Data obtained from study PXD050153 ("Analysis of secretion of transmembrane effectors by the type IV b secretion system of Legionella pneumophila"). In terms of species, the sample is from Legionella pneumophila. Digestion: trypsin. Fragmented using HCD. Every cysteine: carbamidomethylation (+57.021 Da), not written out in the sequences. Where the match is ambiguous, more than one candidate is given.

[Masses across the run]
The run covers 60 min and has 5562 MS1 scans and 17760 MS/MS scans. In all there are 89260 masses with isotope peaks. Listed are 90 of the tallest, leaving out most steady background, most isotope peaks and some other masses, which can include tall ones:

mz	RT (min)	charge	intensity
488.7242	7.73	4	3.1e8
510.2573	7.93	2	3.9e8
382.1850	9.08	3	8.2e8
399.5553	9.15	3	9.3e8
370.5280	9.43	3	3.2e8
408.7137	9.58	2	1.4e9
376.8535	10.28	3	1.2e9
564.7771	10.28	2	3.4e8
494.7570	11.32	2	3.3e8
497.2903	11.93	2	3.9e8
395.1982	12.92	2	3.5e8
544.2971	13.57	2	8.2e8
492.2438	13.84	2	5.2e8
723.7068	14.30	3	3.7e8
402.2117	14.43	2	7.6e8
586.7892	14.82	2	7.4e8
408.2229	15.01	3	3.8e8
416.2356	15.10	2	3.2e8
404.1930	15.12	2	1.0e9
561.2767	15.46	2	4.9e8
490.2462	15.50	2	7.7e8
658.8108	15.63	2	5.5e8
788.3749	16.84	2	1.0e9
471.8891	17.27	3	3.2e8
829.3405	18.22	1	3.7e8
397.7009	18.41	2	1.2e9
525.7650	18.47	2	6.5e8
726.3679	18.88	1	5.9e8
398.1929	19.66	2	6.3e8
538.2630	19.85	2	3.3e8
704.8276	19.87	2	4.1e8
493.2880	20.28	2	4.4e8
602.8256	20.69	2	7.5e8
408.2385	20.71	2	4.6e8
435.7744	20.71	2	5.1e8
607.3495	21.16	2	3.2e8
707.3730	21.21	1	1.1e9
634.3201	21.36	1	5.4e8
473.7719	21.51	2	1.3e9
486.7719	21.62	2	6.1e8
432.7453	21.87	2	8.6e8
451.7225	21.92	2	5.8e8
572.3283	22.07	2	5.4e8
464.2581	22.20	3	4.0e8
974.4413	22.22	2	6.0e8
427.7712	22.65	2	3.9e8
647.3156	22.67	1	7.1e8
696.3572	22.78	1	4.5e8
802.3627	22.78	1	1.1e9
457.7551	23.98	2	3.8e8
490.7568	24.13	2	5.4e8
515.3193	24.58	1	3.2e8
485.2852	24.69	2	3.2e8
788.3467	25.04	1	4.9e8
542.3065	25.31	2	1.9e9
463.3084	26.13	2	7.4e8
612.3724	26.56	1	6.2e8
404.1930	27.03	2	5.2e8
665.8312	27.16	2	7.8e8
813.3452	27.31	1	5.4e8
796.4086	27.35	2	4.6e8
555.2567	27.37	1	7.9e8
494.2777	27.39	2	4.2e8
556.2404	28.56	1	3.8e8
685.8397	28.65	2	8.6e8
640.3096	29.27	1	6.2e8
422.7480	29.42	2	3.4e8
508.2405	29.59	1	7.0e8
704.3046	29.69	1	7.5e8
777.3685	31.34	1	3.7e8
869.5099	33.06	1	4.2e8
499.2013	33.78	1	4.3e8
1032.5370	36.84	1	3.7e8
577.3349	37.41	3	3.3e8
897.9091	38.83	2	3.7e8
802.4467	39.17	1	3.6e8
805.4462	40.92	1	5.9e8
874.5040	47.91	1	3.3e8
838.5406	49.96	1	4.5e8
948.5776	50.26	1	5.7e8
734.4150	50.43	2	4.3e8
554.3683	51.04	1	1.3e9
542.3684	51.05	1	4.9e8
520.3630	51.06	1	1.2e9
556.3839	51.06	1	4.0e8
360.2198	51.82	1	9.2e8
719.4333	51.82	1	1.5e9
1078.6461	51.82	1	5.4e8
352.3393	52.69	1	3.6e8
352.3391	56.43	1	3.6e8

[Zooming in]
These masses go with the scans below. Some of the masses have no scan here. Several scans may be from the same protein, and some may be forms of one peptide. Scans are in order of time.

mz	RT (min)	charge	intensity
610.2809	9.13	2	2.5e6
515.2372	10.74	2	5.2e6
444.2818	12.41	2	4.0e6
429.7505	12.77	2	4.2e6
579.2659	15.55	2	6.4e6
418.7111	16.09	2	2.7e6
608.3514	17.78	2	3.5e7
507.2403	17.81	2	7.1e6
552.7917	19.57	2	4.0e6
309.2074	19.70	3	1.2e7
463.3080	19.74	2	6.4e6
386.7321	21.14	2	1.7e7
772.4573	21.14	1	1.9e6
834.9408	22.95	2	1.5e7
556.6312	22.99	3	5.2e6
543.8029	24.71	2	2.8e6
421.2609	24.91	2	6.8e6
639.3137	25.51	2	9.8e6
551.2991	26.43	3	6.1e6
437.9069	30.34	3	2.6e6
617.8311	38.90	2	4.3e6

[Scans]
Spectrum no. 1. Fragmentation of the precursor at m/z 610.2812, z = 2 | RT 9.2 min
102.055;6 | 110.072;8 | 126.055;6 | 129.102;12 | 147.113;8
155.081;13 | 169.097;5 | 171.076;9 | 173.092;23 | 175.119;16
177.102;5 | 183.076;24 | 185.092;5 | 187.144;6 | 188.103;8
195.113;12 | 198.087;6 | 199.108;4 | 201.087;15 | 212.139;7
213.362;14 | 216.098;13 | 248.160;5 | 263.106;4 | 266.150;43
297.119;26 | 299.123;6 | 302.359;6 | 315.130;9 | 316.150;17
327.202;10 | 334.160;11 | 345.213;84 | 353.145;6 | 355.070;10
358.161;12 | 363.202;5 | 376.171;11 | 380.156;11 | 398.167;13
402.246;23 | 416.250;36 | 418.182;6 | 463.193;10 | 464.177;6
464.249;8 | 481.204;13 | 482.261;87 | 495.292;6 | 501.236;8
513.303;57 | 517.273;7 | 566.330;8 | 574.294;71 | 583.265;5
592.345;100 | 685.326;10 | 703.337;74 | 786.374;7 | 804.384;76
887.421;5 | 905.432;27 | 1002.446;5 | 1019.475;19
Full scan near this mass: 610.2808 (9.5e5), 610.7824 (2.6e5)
Best candidate: EANTTEGDNIR [0.99]
Assignments:
804.384: y7+
703.337: y6+
574.294: y5+
905.432: y8+
297.119: b3-H2O+
183.076: b2-H2O+
402.246: y3+
173.092: a2+
1019.475: y9+
175.119: y1+
201.087: b2+
398.167: b4-H2O+
685.326: y6-H2O+
315.130: b3+
501.236: y9-H2O++
786.374: y7-H2O+
517.273: y4+
102.055: a1+
1002.446: y9-NH3+
887.421: y8-H2O+

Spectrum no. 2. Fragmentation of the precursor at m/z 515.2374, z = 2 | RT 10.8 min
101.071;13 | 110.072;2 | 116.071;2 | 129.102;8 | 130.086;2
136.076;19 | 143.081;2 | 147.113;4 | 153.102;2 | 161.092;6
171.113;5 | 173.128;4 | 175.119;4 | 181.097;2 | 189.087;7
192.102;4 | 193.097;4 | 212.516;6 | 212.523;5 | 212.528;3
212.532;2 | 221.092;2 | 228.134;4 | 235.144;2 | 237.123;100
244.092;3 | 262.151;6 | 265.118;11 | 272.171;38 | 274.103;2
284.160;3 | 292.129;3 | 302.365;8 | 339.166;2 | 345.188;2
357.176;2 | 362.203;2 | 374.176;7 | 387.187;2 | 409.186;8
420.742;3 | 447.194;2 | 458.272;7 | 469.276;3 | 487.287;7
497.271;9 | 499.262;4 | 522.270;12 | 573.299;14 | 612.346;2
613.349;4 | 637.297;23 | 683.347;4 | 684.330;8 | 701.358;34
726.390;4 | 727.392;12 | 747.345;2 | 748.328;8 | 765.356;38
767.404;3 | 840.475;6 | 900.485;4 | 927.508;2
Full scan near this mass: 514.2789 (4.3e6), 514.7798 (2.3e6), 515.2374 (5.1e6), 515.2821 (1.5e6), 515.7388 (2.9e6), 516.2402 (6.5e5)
Best candidate: TYQDIM[Oxidation]SR [0.99]
Assignments:
237.123: a2+
765.356: y6+
701.358: y6-CH4SO+
637.297: y5+
136.076: Imm-Y
573.299: y5-CH4SO+
101.071: Imm-Q
522.270: y4+
265.118: b2+
409.186: y3+
748.328: y6-NH3+
374.176: y6-H2O++
458.272: y4-CH4SO+
262.151: y2+
175.119: y1+
244.092: int QD
292.129: int YQ
357.176: int QDI
747.345: y6-H2O+
345.188: y3-CH4SO+
Likely interfering peptide: TSINIHAGSK, charge 2, m/z 514.28; its peaks: y1+ 147.113, b2+ 189.087, y4+ 362.203, y5+ 499.262, y6+ 612.346, y7+ 726.390

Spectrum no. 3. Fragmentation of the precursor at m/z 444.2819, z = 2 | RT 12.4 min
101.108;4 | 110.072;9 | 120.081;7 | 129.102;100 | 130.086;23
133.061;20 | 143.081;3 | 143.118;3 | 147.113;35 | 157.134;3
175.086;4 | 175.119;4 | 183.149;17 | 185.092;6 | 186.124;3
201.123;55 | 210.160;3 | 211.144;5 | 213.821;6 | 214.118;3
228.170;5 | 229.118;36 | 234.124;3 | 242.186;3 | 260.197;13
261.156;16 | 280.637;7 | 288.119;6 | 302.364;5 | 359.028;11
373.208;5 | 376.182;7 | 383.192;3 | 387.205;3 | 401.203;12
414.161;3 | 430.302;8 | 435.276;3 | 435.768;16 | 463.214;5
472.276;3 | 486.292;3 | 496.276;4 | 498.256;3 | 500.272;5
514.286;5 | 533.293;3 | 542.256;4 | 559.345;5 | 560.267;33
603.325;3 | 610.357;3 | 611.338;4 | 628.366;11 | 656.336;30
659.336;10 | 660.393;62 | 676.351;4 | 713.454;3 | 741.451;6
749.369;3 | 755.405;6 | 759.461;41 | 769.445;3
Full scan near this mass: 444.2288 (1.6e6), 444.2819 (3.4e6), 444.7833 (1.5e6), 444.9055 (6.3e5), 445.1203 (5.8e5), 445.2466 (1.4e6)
Best candidate: KVTEGLIK [0.95]
Assignments:
129.102: y1-H2O+
660.393: y6+
759.461: y7+
147.113: y1+
130.086: y1-NH3+
435.768: p-NH3++
260.197: y2+
401.203: int TEGL
628.366: b6+
430.302: y4+
741.451: b7+
288.119: int TEG
211.144: b2-NH3+
228.170: b2+
559.345: y5+
611.338: b6-NH3+
101.108: a1+
210.160: b2-H2O+
713.454: a7+
435.276: p-H2O++
498.256: b5-NH3+
242.186: y2-H2O+
610.357: b6-H2O+

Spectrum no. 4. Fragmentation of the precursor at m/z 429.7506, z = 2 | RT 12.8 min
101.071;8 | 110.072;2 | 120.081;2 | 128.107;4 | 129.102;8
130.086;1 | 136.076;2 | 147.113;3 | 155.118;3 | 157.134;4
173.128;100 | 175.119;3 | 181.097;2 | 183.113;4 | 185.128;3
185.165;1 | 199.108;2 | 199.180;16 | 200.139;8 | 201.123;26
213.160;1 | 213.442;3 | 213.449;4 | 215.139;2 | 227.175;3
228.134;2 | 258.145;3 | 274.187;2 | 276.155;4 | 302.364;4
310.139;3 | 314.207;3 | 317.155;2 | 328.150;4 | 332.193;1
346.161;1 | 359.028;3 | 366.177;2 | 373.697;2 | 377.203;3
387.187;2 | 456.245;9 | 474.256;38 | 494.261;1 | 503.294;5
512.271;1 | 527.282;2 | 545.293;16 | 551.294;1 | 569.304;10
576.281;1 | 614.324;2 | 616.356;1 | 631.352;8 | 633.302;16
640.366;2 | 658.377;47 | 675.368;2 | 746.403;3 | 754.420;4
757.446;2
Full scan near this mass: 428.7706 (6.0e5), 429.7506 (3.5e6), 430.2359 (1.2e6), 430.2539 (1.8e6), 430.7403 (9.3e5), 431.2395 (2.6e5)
Best candidate: TVLAPTEK [0.99]
Assignments:
173.128: a2+
658.377: y6+
474.256: y4+
201.123: b2+
545.293: y5+
456.245: y4-H2O+
129.102: y1-H2O+
157.134: int LA-CO
276.155: y2+
328.150: int PTE
183.113: b2-H2O+
185.128: int LA
310.139: int PTE-H2O
377.203: y3+
314.207: b3+
258.145: y2-H2O+
147.113: y1+
527.282: y5-H2O+
181.097: int PT-H2O
640.366: y6-H2O+
199.108: int PT
757.446: y7+
130.086: y1-NH3+
185.165: int VL-CO
213.160: int VL

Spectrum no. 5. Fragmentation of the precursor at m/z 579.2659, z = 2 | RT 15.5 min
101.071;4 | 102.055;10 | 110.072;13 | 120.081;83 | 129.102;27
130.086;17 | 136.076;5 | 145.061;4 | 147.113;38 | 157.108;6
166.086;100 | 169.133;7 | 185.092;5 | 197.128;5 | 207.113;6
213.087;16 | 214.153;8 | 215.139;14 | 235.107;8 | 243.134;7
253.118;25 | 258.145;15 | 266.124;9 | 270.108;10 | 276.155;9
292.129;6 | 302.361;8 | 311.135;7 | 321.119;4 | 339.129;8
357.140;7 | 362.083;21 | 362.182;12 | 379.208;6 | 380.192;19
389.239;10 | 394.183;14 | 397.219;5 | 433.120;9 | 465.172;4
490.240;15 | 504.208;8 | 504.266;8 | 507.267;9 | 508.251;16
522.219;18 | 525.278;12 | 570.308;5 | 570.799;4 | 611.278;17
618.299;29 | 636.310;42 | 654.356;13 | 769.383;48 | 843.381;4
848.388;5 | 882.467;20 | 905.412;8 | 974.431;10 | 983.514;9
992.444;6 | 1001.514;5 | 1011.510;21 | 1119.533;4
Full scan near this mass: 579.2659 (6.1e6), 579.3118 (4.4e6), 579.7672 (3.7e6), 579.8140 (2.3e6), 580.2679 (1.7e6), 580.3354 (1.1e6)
Best candidate: EIHQQPDGSF [0.99]
Assignments:
166.086: y1+
120.081: Imm-F
636.310: b5+
618.299: b5-H2O+
253.118: y2+
380.192: b3+
522.219: y5+
508.251: b4+
213.087: int PD
490.240: b4-H2O+
215.139: a2+
394.183: int HQQ
110.072: Imm-H
362.182: b3-H2O+
270.108: int PDG
974.431: b9-H2O+
102.055: a1+
507.267: int IHQQ
266.124: int HQ
905.412: b8+
504.208: y5-H2O+
235.107: y2-H2O+
243.134: b2+
357.140: int PDGS
992.444: b9+
292.129: y3-H2O+
379.208: int IHQ
848.388: b7+
185.092: int PD-CO
101.071: Imm-Q
145.061: int GS

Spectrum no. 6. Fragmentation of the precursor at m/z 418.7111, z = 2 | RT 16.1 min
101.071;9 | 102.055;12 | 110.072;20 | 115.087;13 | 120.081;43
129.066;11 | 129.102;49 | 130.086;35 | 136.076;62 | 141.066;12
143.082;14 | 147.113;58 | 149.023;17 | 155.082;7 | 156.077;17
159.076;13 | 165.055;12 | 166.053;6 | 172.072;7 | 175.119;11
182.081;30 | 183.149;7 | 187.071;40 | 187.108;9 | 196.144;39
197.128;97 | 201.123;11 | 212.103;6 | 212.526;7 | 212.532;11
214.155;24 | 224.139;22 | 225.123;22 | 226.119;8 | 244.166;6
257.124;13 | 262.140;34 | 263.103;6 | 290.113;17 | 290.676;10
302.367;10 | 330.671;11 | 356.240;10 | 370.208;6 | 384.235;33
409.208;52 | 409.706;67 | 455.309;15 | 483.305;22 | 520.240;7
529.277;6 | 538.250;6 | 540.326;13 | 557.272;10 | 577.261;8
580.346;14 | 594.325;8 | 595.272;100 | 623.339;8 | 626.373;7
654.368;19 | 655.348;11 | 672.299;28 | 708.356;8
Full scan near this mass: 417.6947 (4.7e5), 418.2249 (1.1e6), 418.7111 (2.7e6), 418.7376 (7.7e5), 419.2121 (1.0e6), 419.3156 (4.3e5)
Best candidate: QLGEFDK [0.99]
Assignments:
595.272: y5+
409.706: p-H2O++
147.113: y1+
409.208: y3+
129.102: y1-H2O+
120.081: Imm-F
187.071: int GE
130.086: y1-NH3+
262.140: y2+
672.299: b6-H2O+
214.155: a2+
225.123: b2-NH3+
224.139: b2-H2O+
159.076: int GE-CO
102.055: Imm-E
557.272: b5-H2O+
101.071: a1+
577.261: y5-H2O+
708.356: y6+
520.240: y4-H2O+
538.250: y4+
263.103: int FD

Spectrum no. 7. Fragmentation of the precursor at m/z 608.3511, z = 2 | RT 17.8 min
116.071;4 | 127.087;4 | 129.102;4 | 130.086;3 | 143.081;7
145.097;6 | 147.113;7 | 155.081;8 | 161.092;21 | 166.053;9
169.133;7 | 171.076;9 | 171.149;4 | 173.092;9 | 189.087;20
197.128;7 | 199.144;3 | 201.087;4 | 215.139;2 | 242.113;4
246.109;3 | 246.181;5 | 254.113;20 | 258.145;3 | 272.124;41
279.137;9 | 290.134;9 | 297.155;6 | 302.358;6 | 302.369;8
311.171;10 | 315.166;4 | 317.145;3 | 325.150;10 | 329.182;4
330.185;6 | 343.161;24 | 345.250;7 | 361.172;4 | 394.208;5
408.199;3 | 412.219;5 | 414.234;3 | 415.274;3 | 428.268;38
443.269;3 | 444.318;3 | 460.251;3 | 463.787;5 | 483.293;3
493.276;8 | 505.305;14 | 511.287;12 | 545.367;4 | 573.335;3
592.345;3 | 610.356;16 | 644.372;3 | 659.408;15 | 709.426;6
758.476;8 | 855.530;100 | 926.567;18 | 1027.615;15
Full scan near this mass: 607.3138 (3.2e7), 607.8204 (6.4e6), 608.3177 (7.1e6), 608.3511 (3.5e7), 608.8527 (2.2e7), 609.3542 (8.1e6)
Best candidate: TSTAPVNTVVVK [0.99]
Assignments:
855.530: y8+
272.124: b3-H2O+
428.268: y8++
343.161: b4-H2O+
161.092: a2+
189.087: b2+
926.567: y9+
610.356: int PVNTVV
1027.615: y10+
659.408: y6+
505.305: y10-H2O++
511.287: int PVNTV
311.171: int PVN
290.134: b3+
171.076: b2-H2O+
173.092: int TA
758.476: y7+
155.081: int TA-H2O
345.250: y3+
169.133: int PV-CO
147.113: y1+
197.128: int PV
297.155: int VNT-H2O
145.097: int TA-CO
412.219: int PVNT
246.181: y2+
463.787: y9++
361.172: b4+
315.166: int VNT
545.367: y5+
171.149: int VV-CO
129.102: y1-H2O+
414.234: int VNTV
444.318: y4+
199.144: int VV
130.086: y1-NH3+

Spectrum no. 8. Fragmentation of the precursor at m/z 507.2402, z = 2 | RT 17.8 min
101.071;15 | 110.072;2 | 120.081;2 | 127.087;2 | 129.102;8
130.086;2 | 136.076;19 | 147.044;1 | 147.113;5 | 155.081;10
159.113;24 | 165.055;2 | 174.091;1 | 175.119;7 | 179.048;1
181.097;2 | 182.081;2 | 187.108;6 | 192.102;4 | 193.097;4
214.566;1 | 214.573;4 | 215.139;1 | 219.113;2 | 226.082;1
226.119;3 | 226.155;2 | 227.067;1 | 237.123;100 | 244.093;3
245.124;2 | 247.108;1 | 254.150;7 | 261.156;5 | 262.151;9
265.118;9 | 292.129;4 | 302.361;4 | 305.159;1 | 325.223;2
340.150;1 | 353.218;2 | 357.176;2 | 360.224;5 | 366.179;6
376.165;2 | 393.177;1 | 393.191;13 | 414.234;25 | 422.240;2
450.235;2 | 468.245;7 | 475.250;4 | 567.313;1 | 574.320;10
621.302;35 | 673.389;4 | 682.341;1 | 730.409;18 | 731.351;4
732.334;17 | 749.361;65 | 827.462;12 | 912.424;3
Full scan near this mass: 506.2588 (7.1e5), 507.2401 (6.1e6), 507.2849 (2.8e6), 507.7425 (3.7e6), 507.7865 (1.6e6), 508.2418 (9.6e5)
Relative to scan 2, this peptide measures about 15.99 Da lighter. The peaks in common include that scan's b2+, y1+ and y2+. Shifted by that mass: scan 2's y3+ to 393.191, y5+ to 621.302, y6+ to 749.361.
Best candidate: TYQDIMSR [0.99]
Assignments:
237.123: a2+
749.361: y6+
621.302: y5+
136.076: Imm-Y
732.334: y6-NH3+
101.071: Imm-Q
393.191: y3+
265.118: b2+
262.151: y2+
175.119: y1+
366.179: y6-H2O++
731.351: y6-H2O+
292.129: int YQ
244.093: int QD
912.424: y7+
245.124: y2-NH3+
357.176: int QDI
376.165: y3-NH3+
247.108: b2-H2O+
393.177: b3+

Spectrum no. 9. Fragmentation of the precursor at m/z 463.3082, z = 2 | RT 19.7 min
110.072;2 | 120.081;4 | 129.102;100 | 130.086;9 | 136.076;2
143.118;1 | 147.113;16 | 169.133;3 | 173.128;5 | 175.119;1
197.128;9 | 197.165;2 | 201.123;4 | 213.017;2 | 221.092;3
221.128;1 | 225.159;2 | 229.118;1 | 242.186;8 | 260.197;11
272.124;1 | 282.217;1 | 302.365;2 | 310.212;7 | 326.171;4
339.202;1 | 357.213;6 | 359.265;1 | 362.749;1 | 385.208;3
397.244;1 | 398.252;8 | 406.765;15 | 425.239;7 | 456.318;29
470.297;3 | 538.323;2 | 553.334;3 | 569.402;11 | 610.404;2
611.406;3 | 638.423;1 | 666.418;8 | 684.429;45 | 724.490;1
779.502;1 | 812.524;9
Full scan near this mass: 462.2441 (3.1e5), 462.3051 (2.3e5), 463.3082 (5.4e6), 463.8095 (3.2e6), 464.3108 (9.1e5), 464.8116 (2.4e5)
Best candidate: LKDIPVIK [0.99]
Assignments:
129.102: y1-H2O+
684.429: y6+
456.318: y4+
147.113: y1+
406.765: y7++
260.197: y2+
569.402: y5+
197.128: int PV
130.086: y1-NH3+
812.524: y7+
398.252: y7-NH3++
242.186: b2+
666.418: b6+
425.239: int DIPV
310.212: int IPV
357.213: b3+
326.171: int DIP
201.123: int DI-CO
169.133: int PV-CO
470.297: b4+
225.159: b2-NH3+
638.423: a6+
229.118: int DI
779.502: b7+
339.202: b3-H2O+
359.265: y3+

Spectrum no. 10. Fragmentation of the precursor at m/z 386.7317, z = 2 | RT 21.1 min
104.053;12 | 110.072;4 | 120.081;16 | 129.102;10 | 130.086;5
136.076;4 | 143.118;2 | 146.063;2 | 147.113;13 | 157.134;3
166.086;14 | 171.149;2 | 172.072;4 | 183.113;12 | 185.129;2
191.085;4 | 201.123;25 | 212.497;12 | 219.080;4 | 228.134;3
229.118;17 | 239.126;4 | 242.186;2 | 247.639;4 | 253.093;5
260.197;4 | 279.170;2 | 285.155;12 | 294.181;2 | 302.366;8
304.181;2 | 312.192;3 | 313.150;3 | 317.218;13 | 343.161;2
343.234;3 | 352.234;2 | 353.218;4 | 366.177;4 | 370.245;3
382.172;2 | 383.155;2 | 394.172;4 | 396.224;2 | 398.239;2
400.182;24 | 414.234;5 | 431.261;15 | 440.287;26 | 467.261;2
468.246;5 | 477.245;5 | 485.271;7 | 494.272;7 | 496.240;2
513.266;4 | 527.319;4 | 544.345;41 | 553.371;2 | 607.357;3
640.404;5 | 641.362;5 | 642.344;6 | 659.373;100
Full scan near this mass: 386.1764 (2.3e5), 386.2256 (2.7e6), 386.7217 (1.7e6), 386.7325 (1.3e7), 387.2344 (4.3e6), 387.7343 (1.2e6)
Best candidate: IDLNGIK [0.95]
Assignments:
659.373: y6+
544.345: y5+
201.123: a2+
400.182: int DLNG
229.118: b2+
431.261: y4+
317.218: y3+
147.113: y1+
285.155: int LNG
129.102: y1-H2O+
485.271: a5+
642.344: y6-NH3+
641.362: y6-H2O+
130.086: y1-NH3+
414.234: y4-NH3+
260.197: y2+
513.266: b5+
527.319: y5-NH3+
172.072: int NG
228.134: int LN
398.239: int LNGI
496.240: b5-NH3+
343.161: int DLN
242.186: y2-H2O+

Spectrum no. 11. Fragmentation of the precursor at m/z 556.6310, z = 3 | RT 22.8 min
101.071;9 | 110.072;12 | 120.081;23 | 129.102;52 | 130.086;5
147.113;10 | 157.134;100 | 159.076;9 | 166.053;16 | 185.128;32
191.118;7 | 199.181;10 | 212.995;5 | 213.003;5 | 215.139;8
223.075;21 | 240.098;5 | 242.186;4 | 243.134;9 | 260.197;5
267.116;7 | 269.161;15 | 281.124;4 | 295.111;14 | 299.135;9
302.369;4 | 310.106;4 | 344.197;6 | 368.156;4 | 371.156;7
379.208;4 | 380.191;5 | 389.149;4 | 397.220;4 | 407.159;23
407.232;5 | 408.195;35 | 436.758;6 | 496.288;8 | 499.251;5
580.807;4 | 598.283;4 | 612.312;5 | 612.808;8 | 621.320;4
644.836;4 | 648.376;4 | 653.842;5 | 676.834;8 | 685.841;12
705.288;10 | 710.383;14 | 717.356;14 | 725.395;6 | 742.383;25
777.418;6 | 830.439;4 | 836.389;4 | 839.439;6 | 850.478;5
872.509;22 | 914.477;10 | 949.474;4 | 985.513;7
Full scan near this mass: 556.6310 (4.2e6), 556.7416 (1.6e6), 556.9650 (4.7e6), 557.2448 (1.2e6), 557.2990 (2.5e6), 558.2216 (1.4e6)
Best candidate: AIIEQQAHEIQM[Oxidation]LK [0.60]; else AILEQQAHEIQM[Oxidation]LK [0.35]
The I/L forms fit the peaks equally well.
Assignments (first sequence):
157.134: a2+
129.102: y1-H2O+
185.128: b2+
742.383: y12++
710.383: y12-CH4SO++
110.072: Imm-H
685.841: y11++
147.113: y1+
914.477: y7+
101.071: Imm-Q
612.808: y10-NH3++
676.834: y11-H2O++
985.513: y8+
777.418: y6+
653.842: y11-CH4SO++
499.251: int IEQQ
850.478: y7-CH4SO+
380.191: int HEI
407.232: y3+
612.312: y10-H2O++
260.197: y2+
130.086: y1-NH3+
648.376: y5+
621.320: y10++
242.186: y2-H2O+

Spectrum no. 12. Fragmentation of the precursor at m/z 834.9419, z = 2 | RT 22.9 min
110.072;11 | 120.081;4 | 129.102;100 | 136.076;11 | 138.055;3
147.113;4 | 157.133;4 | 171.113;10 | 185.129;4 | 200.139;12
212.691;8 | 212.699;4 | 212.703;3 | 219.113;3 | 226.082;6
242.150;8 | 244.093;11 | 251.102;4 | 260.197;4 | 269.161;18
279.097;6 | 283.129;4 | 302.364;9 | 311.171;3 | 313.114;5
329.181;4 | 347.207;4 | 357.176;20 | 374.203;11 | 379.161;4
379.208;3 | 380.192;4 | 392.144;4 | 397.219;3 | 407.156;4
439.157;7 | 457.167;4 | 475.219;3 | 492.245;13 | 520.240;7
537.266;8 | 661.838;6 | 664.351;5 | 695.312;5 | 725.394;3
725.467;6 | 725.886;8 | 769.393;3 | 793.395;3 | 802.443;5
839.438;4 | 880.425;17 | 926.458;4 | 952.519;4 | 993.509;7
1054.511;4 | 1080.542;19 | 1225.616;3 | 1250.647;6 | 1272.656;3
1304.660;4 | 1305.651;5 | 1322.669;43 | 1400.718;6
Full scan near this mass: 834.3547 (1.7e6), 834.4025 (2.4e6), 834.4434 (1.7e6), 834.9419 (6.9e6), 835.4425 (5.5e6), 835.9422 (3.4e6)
Best candidate: not identified

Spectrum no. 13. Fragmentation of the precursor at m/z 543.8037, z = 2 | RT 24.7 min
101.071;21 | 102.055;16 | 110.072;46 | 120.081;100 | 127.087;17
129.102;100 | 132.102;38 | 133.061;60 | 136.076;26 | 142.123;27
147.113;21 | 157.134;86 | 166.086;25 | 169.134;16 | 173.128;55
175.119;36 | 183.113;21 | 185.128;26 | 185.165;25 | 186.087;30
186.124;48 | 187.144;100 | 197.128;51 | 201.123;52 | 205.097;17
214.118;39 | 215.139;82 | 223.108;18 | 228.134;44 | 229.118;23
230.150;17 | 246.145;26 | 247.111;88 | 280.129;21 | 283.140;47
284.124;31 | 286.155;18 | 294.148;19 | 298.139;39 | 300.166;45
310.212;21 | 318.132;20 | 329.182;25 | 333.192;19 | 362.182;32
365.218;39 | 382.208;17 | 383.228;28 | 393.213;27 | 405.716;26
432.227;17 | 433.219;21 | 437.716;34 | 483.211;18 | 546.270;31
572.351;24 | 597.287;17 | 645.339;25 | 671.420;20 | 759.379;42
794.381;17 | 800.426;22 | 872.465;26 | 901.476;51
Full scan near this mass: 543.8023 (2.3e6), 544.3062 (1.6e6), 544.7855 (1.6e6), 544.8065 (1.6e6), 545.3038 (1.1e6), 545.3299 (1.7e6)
Best candidate: ITINVNGKPM [0.99]
Assignments:
187.144: a2+
247.111: y2+
215.139: b2+
197.128: b2-H2O+
300.166: int NGK
759.379: y7+
546.270: y5+
872.465: y8+
329.182: int TIN
645.339: y6+
310.212: b3-H2O+
432.227: y4+

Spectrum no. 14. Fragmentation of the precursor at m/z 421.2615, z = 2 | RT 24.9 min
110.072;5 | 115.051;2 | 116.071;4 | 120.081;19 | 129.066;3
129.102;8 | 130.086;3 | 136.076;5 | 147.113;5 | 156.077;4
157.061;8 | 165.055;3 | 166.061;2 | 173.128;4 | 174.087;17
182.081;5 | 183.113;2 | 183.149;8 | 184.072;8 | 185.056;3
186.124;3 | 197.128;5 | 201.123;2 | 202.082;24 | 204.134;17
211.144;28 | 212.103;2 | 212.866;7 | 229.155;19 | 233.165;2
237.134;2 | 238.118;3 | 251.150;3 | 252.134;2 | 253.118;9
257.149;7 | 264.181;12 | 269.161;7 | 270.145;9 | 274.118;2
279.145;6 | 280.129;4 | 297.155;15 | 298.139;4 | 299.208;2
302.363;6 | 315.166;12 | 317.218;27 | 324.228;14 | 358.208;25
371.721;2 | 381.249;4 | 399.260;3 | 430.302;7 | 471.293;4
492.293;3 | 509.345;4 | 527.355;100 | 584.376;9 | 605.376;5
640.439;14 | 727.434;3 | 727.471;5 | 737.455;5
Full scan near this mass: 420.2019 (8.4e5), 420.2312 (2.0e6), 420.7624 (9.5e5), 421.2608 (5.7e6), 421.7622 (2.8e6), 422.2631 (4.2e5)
Best candidate: NSIPLIGK [0.99]
Assignments:
527.355: y5+
211.144: int IP
317.218: y3+
202.082: b2+
174.087: a2+
204.134: y2+
297.155: b3-H2O+
640.439: y6+
324.228: int IPL
264.181: y5++
315.166: b3+
129.102: y1-H2O+
184.072: b2-H2O+
183.149: int IP-CO
430.302: y4+
147.113: y1+
727.471: y7+
381.249: int PLIG
298.139: b3-NH3+
173.128: int SI-CO
130.086: y1-NH3+
185.056: b2-NH3+
186.124: y2-H2O+
299.208: y3-H2O+
183.113: int SI-H2O
201.123: int SI

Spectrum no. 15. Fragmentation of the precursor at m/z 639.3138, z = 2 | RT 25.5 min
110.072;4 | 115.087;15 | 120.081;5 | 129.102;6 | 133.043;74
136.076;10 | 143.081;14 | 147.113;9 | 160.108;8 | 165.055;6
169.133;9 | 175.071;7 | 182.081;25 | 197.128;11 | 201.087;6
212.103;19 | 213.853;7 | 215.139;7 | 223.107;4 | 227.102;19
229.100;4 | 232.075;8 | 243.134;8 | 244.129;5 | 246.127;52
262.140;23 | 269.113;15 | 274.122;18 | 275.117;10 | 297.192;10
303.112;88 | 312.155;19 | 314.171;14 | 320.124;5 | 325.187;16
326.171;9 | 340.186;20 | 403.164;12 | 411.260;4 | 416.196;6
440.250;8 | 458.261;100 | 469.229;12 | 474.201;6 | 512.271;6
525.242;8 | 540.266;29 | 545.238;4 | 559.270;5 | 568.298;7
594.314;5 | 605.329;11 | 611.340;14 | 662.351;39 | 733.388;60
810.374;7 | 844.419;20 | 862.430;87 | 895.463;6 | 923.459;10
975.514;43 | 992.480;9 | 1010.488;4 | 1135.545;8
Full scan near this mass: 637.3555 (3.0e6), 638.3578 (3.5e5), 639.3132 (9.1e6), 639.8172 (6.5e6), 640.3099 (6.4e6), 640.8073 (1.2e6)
Best candidate: AACIEAGFPVDK [0.99]
Assignments:
458.261: y4+
303.112: b3+
862.430: y8+
133.043: Imm-C(cam)
733.388: y7+
246.127: int CI-CO
975.514: y9+
662.351: y6+
262.140: y2+
844.419: y8-H2O+
312.155: int PVD
274.122: int CI
115.087: a2+
143.081: b2+
314.171: int IEA
403.164: int CIE
605.329: y5+
197.128: int PV
275.117: a3+
169.133: int PV-CO
147.113: y1+
440.250: y4-H2O+
232.075: int AC
1135.545: y10+
243.134: int IE
215.139: int IE-CO
474.201: int ACIE
129.102: y1-H2O+
416.196: b4+
201.087: int EA
244.129: y2-H2O+
120.081: Imm-F
559.270: y10-H2O++
545.238: b5+

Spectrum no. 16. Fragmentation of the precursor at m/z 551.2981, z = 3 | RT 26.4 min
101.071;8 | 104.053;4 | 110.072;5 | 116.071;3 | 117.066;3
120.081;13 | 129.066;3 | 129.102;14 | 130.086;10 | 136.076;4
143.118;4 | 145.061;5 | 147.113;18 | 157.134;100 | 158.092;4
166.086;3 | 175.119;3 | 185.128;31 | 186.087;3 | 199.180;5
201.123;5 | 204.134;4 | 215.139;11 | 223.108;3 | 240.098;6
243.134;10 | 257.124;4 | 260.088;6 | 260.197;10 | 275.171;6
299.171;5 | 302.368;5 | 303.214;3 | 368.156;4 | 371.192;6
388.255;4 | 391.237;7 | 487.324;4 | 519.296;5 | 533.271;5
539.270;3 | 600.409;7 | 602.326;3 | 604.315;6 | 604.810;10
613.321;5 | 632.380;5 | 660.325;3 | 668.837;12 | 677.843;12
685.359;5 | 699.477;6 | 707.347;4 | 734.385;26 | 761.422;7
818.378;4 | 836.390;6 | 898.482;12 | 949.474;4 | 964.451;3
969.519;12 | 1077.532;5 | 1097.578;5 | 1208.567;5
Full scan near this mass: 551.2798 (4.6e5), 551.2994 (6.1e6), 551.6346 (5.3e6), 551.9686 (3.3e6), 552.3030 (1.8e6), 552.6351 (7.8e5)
Best candidate: AIIEQQAHEIQMLK [0.60]; else AILEQQAHEIQMLK [0.35]
The I/L forms fit the peaks equally well.
Assignments (first sequence):
157.134: a2+
185.128: b2+
734.385: y12++
147.113: y1+
129.102: y1-H2O+
969.519: y8+
898.482: y7+
668.837: y11-H2O++
677.843: y11++
215.139: int IE-CO
604.810: y10-NH3++
260.197: y2+
130.086: y1-NH3+
243.134: int IE
101.071: Imm-Q
391.237: y3+
761.422: y6+
371.192: int IEQ
604.315: y10-H2O++
632.380: y5+
110.072: Imm-H
1097.578: y9+
519.296: y4+
613.321: y10++
104.053: Imm-M
257.124: int QQ

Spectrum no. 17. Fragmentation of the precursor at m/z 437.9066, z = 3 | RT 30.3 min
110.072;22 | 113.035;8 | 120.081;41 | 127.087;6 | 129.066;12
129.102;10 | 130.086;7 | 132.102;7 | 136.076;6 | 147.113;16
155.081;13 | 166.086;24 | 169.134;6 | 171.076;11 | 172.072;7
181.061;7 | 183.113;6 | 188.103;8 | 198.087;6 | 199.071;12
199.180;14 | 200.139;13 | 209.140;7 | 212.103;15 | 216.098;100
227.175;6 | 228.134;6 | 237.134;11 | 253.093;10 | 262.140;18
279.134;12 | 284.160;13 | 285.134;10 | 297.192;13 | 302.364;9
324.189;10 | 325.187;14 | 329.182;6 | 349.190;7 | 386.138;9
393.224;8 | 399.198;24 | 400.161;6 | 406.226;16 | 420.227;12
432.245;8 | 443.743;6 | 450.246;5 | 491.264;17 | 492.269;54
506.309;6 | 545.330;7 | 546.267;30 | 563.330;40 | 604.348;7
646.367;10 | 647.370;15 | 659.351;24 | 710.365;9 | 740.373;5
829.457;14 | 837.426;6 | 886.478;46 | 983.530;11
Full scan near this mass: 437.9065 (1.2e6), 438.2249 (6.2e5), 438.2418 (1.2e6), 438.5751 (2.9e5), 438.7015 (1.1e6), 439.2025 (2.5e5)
Best candidate: TNLPGGLLFHDK [0.99]
Assignments:
216.098: b2+
492.269: y9++
886.478: y8+
120.081: Imm-F
546.267: y4+
659.351: y5+
399.198: y3+
110.072: Imm-H
262.140: y2+
406.226: y7-H2O++
147.113: y1+
212.103: int PGG
325.187: int NLP
199.180: int LL-CO
829.457: y7+
200.139: int NL-CO
155.081: int PG
199.071: b2-NH3+
983.530: y9+
285.134: int FH
129.102: y1-H2O+
253.093: int HD
188.103: a2+
130.086: y1-NH3+
400.161: int FHD
227.175: int LL
198.087: b2-H2O+
127.087: int PG-CO
228.134: int NL
443.743: y8++
329.182: b3+

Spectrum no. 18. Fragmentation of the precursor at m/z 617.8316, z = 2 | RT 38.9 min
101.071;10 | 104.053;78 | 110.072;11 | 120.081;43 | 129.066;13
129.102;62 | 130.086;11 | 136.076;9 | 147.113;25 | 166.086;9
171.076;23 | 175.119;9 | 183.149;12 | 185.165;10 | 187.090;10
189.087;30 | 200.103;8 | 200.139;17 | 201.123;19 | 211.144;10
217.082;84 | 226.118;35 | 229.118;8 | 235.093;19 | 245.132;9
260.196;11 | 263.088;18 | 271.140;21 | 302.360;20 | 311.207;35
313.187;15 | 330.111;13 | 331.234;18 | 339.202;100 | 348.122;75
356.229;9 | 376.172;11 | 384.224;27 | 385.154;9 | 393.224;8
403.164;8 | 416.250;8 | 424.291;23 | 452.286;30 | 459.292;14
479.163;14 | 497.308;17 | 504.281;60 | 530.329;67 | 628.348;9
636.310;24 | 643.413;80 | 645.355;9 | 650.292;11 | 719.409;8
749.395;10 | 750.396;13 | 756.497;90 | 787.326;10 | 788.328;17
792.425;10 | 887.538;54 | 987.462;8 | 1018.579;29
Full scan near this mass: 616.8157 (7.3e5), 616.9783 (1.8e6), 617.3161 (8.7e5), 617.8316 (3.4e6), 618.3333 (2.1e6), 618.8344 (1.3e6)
Best candidate: TDMMLIAQAIK [0.99]
Assignments:
756.497: y7+
217.082: b2+
643.413: y6+
104.053: Imm-M
348.122: b3+
530.329: y5+
129.102: y1-H2O+
887.538: y8+
189.087: a2+
1018.579: y9+
384.224: int IAQA
147.113: y1+
271.140: int AQA
235.093: int MM-CO
331.234: y3+
263.088: int MM
313.187: int IAQ
459.292: y4+
479.163: b4+
330.111: b3-H2O+
130.086: y1-NH3+
376.172: int MML
260.196: y2+
101.071: Imm-Q
245.132: int ML
200.103: int AQ

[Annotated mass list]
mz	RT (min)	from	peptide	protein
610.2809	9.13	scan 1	EANTTEGDNIR	Coiled coil domain protein (Q5ZUG2)
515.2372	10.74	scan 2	TYQDIM[Oxidation]SR	Coiled coil domain protein (Q5ZUG2)
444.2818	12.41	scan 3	KVTEGLIK	Coiled coil domain protein (Q5ZUG2)
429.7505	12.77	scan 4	TVLAPTEK	Coiled coil domain protein (Q5ZUG2)
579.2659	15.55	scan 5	EIHQQPDGSF	Coiled coil domain protein (Q5ZUG2)
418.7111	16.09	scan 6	QLGEFDK	Coiled coil domain protein (Q5ZUG2)
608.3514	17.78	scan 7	TSTAPVNTVVVK	Coiled coil domain protein (Q5ZUG2)
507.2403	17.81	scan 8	TYQDIMSR	Coiled coil domain protein (Q5ZUG2)
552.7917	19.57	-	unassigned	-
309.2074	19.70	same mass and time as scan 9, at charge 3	LKDIPVIK	Coiled coil domain protein (Q5ZUG2)
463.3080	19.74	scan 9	LKDIPVIK	Coiled coil domain protein (Q5ZUG2)
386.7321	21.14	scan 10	IDLNGIK	Coiled coil domain protein (Q5ZUG2)
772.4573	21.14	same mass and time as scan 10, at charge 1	IDLNGIK	Coiled coil domain protein (Q5ZUG2)
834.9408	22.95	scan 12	unassigned	-
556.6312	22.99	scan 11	AIIEQQAHEIQM[Oxidation]LK (I or L uncertain)	Coiled coil domain protein (Q5ZUG2)
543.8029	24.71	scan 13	ITINVNGKPM	Coiled coil domain protein (Q5ZUG2)
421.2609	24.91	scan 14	NSIPLIGK	Coiled coil domain protein (Q5ZUG2)
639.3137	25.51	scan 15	AACIEAGFPVDK	Coiled coil domain protein (Q5ZUG2)
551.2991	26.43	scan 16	AIIEQQAHEIQMLK (I or L uncertain)	Coiled coil domain protein (Q5ZUG2)
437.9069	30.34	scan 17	TNLPGGLLFHDK	Coiled coil domain protein (Q5ZUG2)
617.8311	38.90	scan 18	TDMMLIAQAIK	Coiled coil domain protein (Q5ZUG2)

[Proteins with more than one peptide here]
- Scans 1, 2, 3, 4, 5, 6, 7, 8, 9, 10, 11, 13, 14, 15, 16, 17 and 18: 15 peptides of Coiled coil domain protein (lpg1836, Q5ZUG2). These scans cover residues 5-12, 69-80, 83-93, 99-106, 151-164, 196-203, 212-218, 284-298, 304-313, 334-344, 373-394, 406-413 and 429-440 of its 472 residues.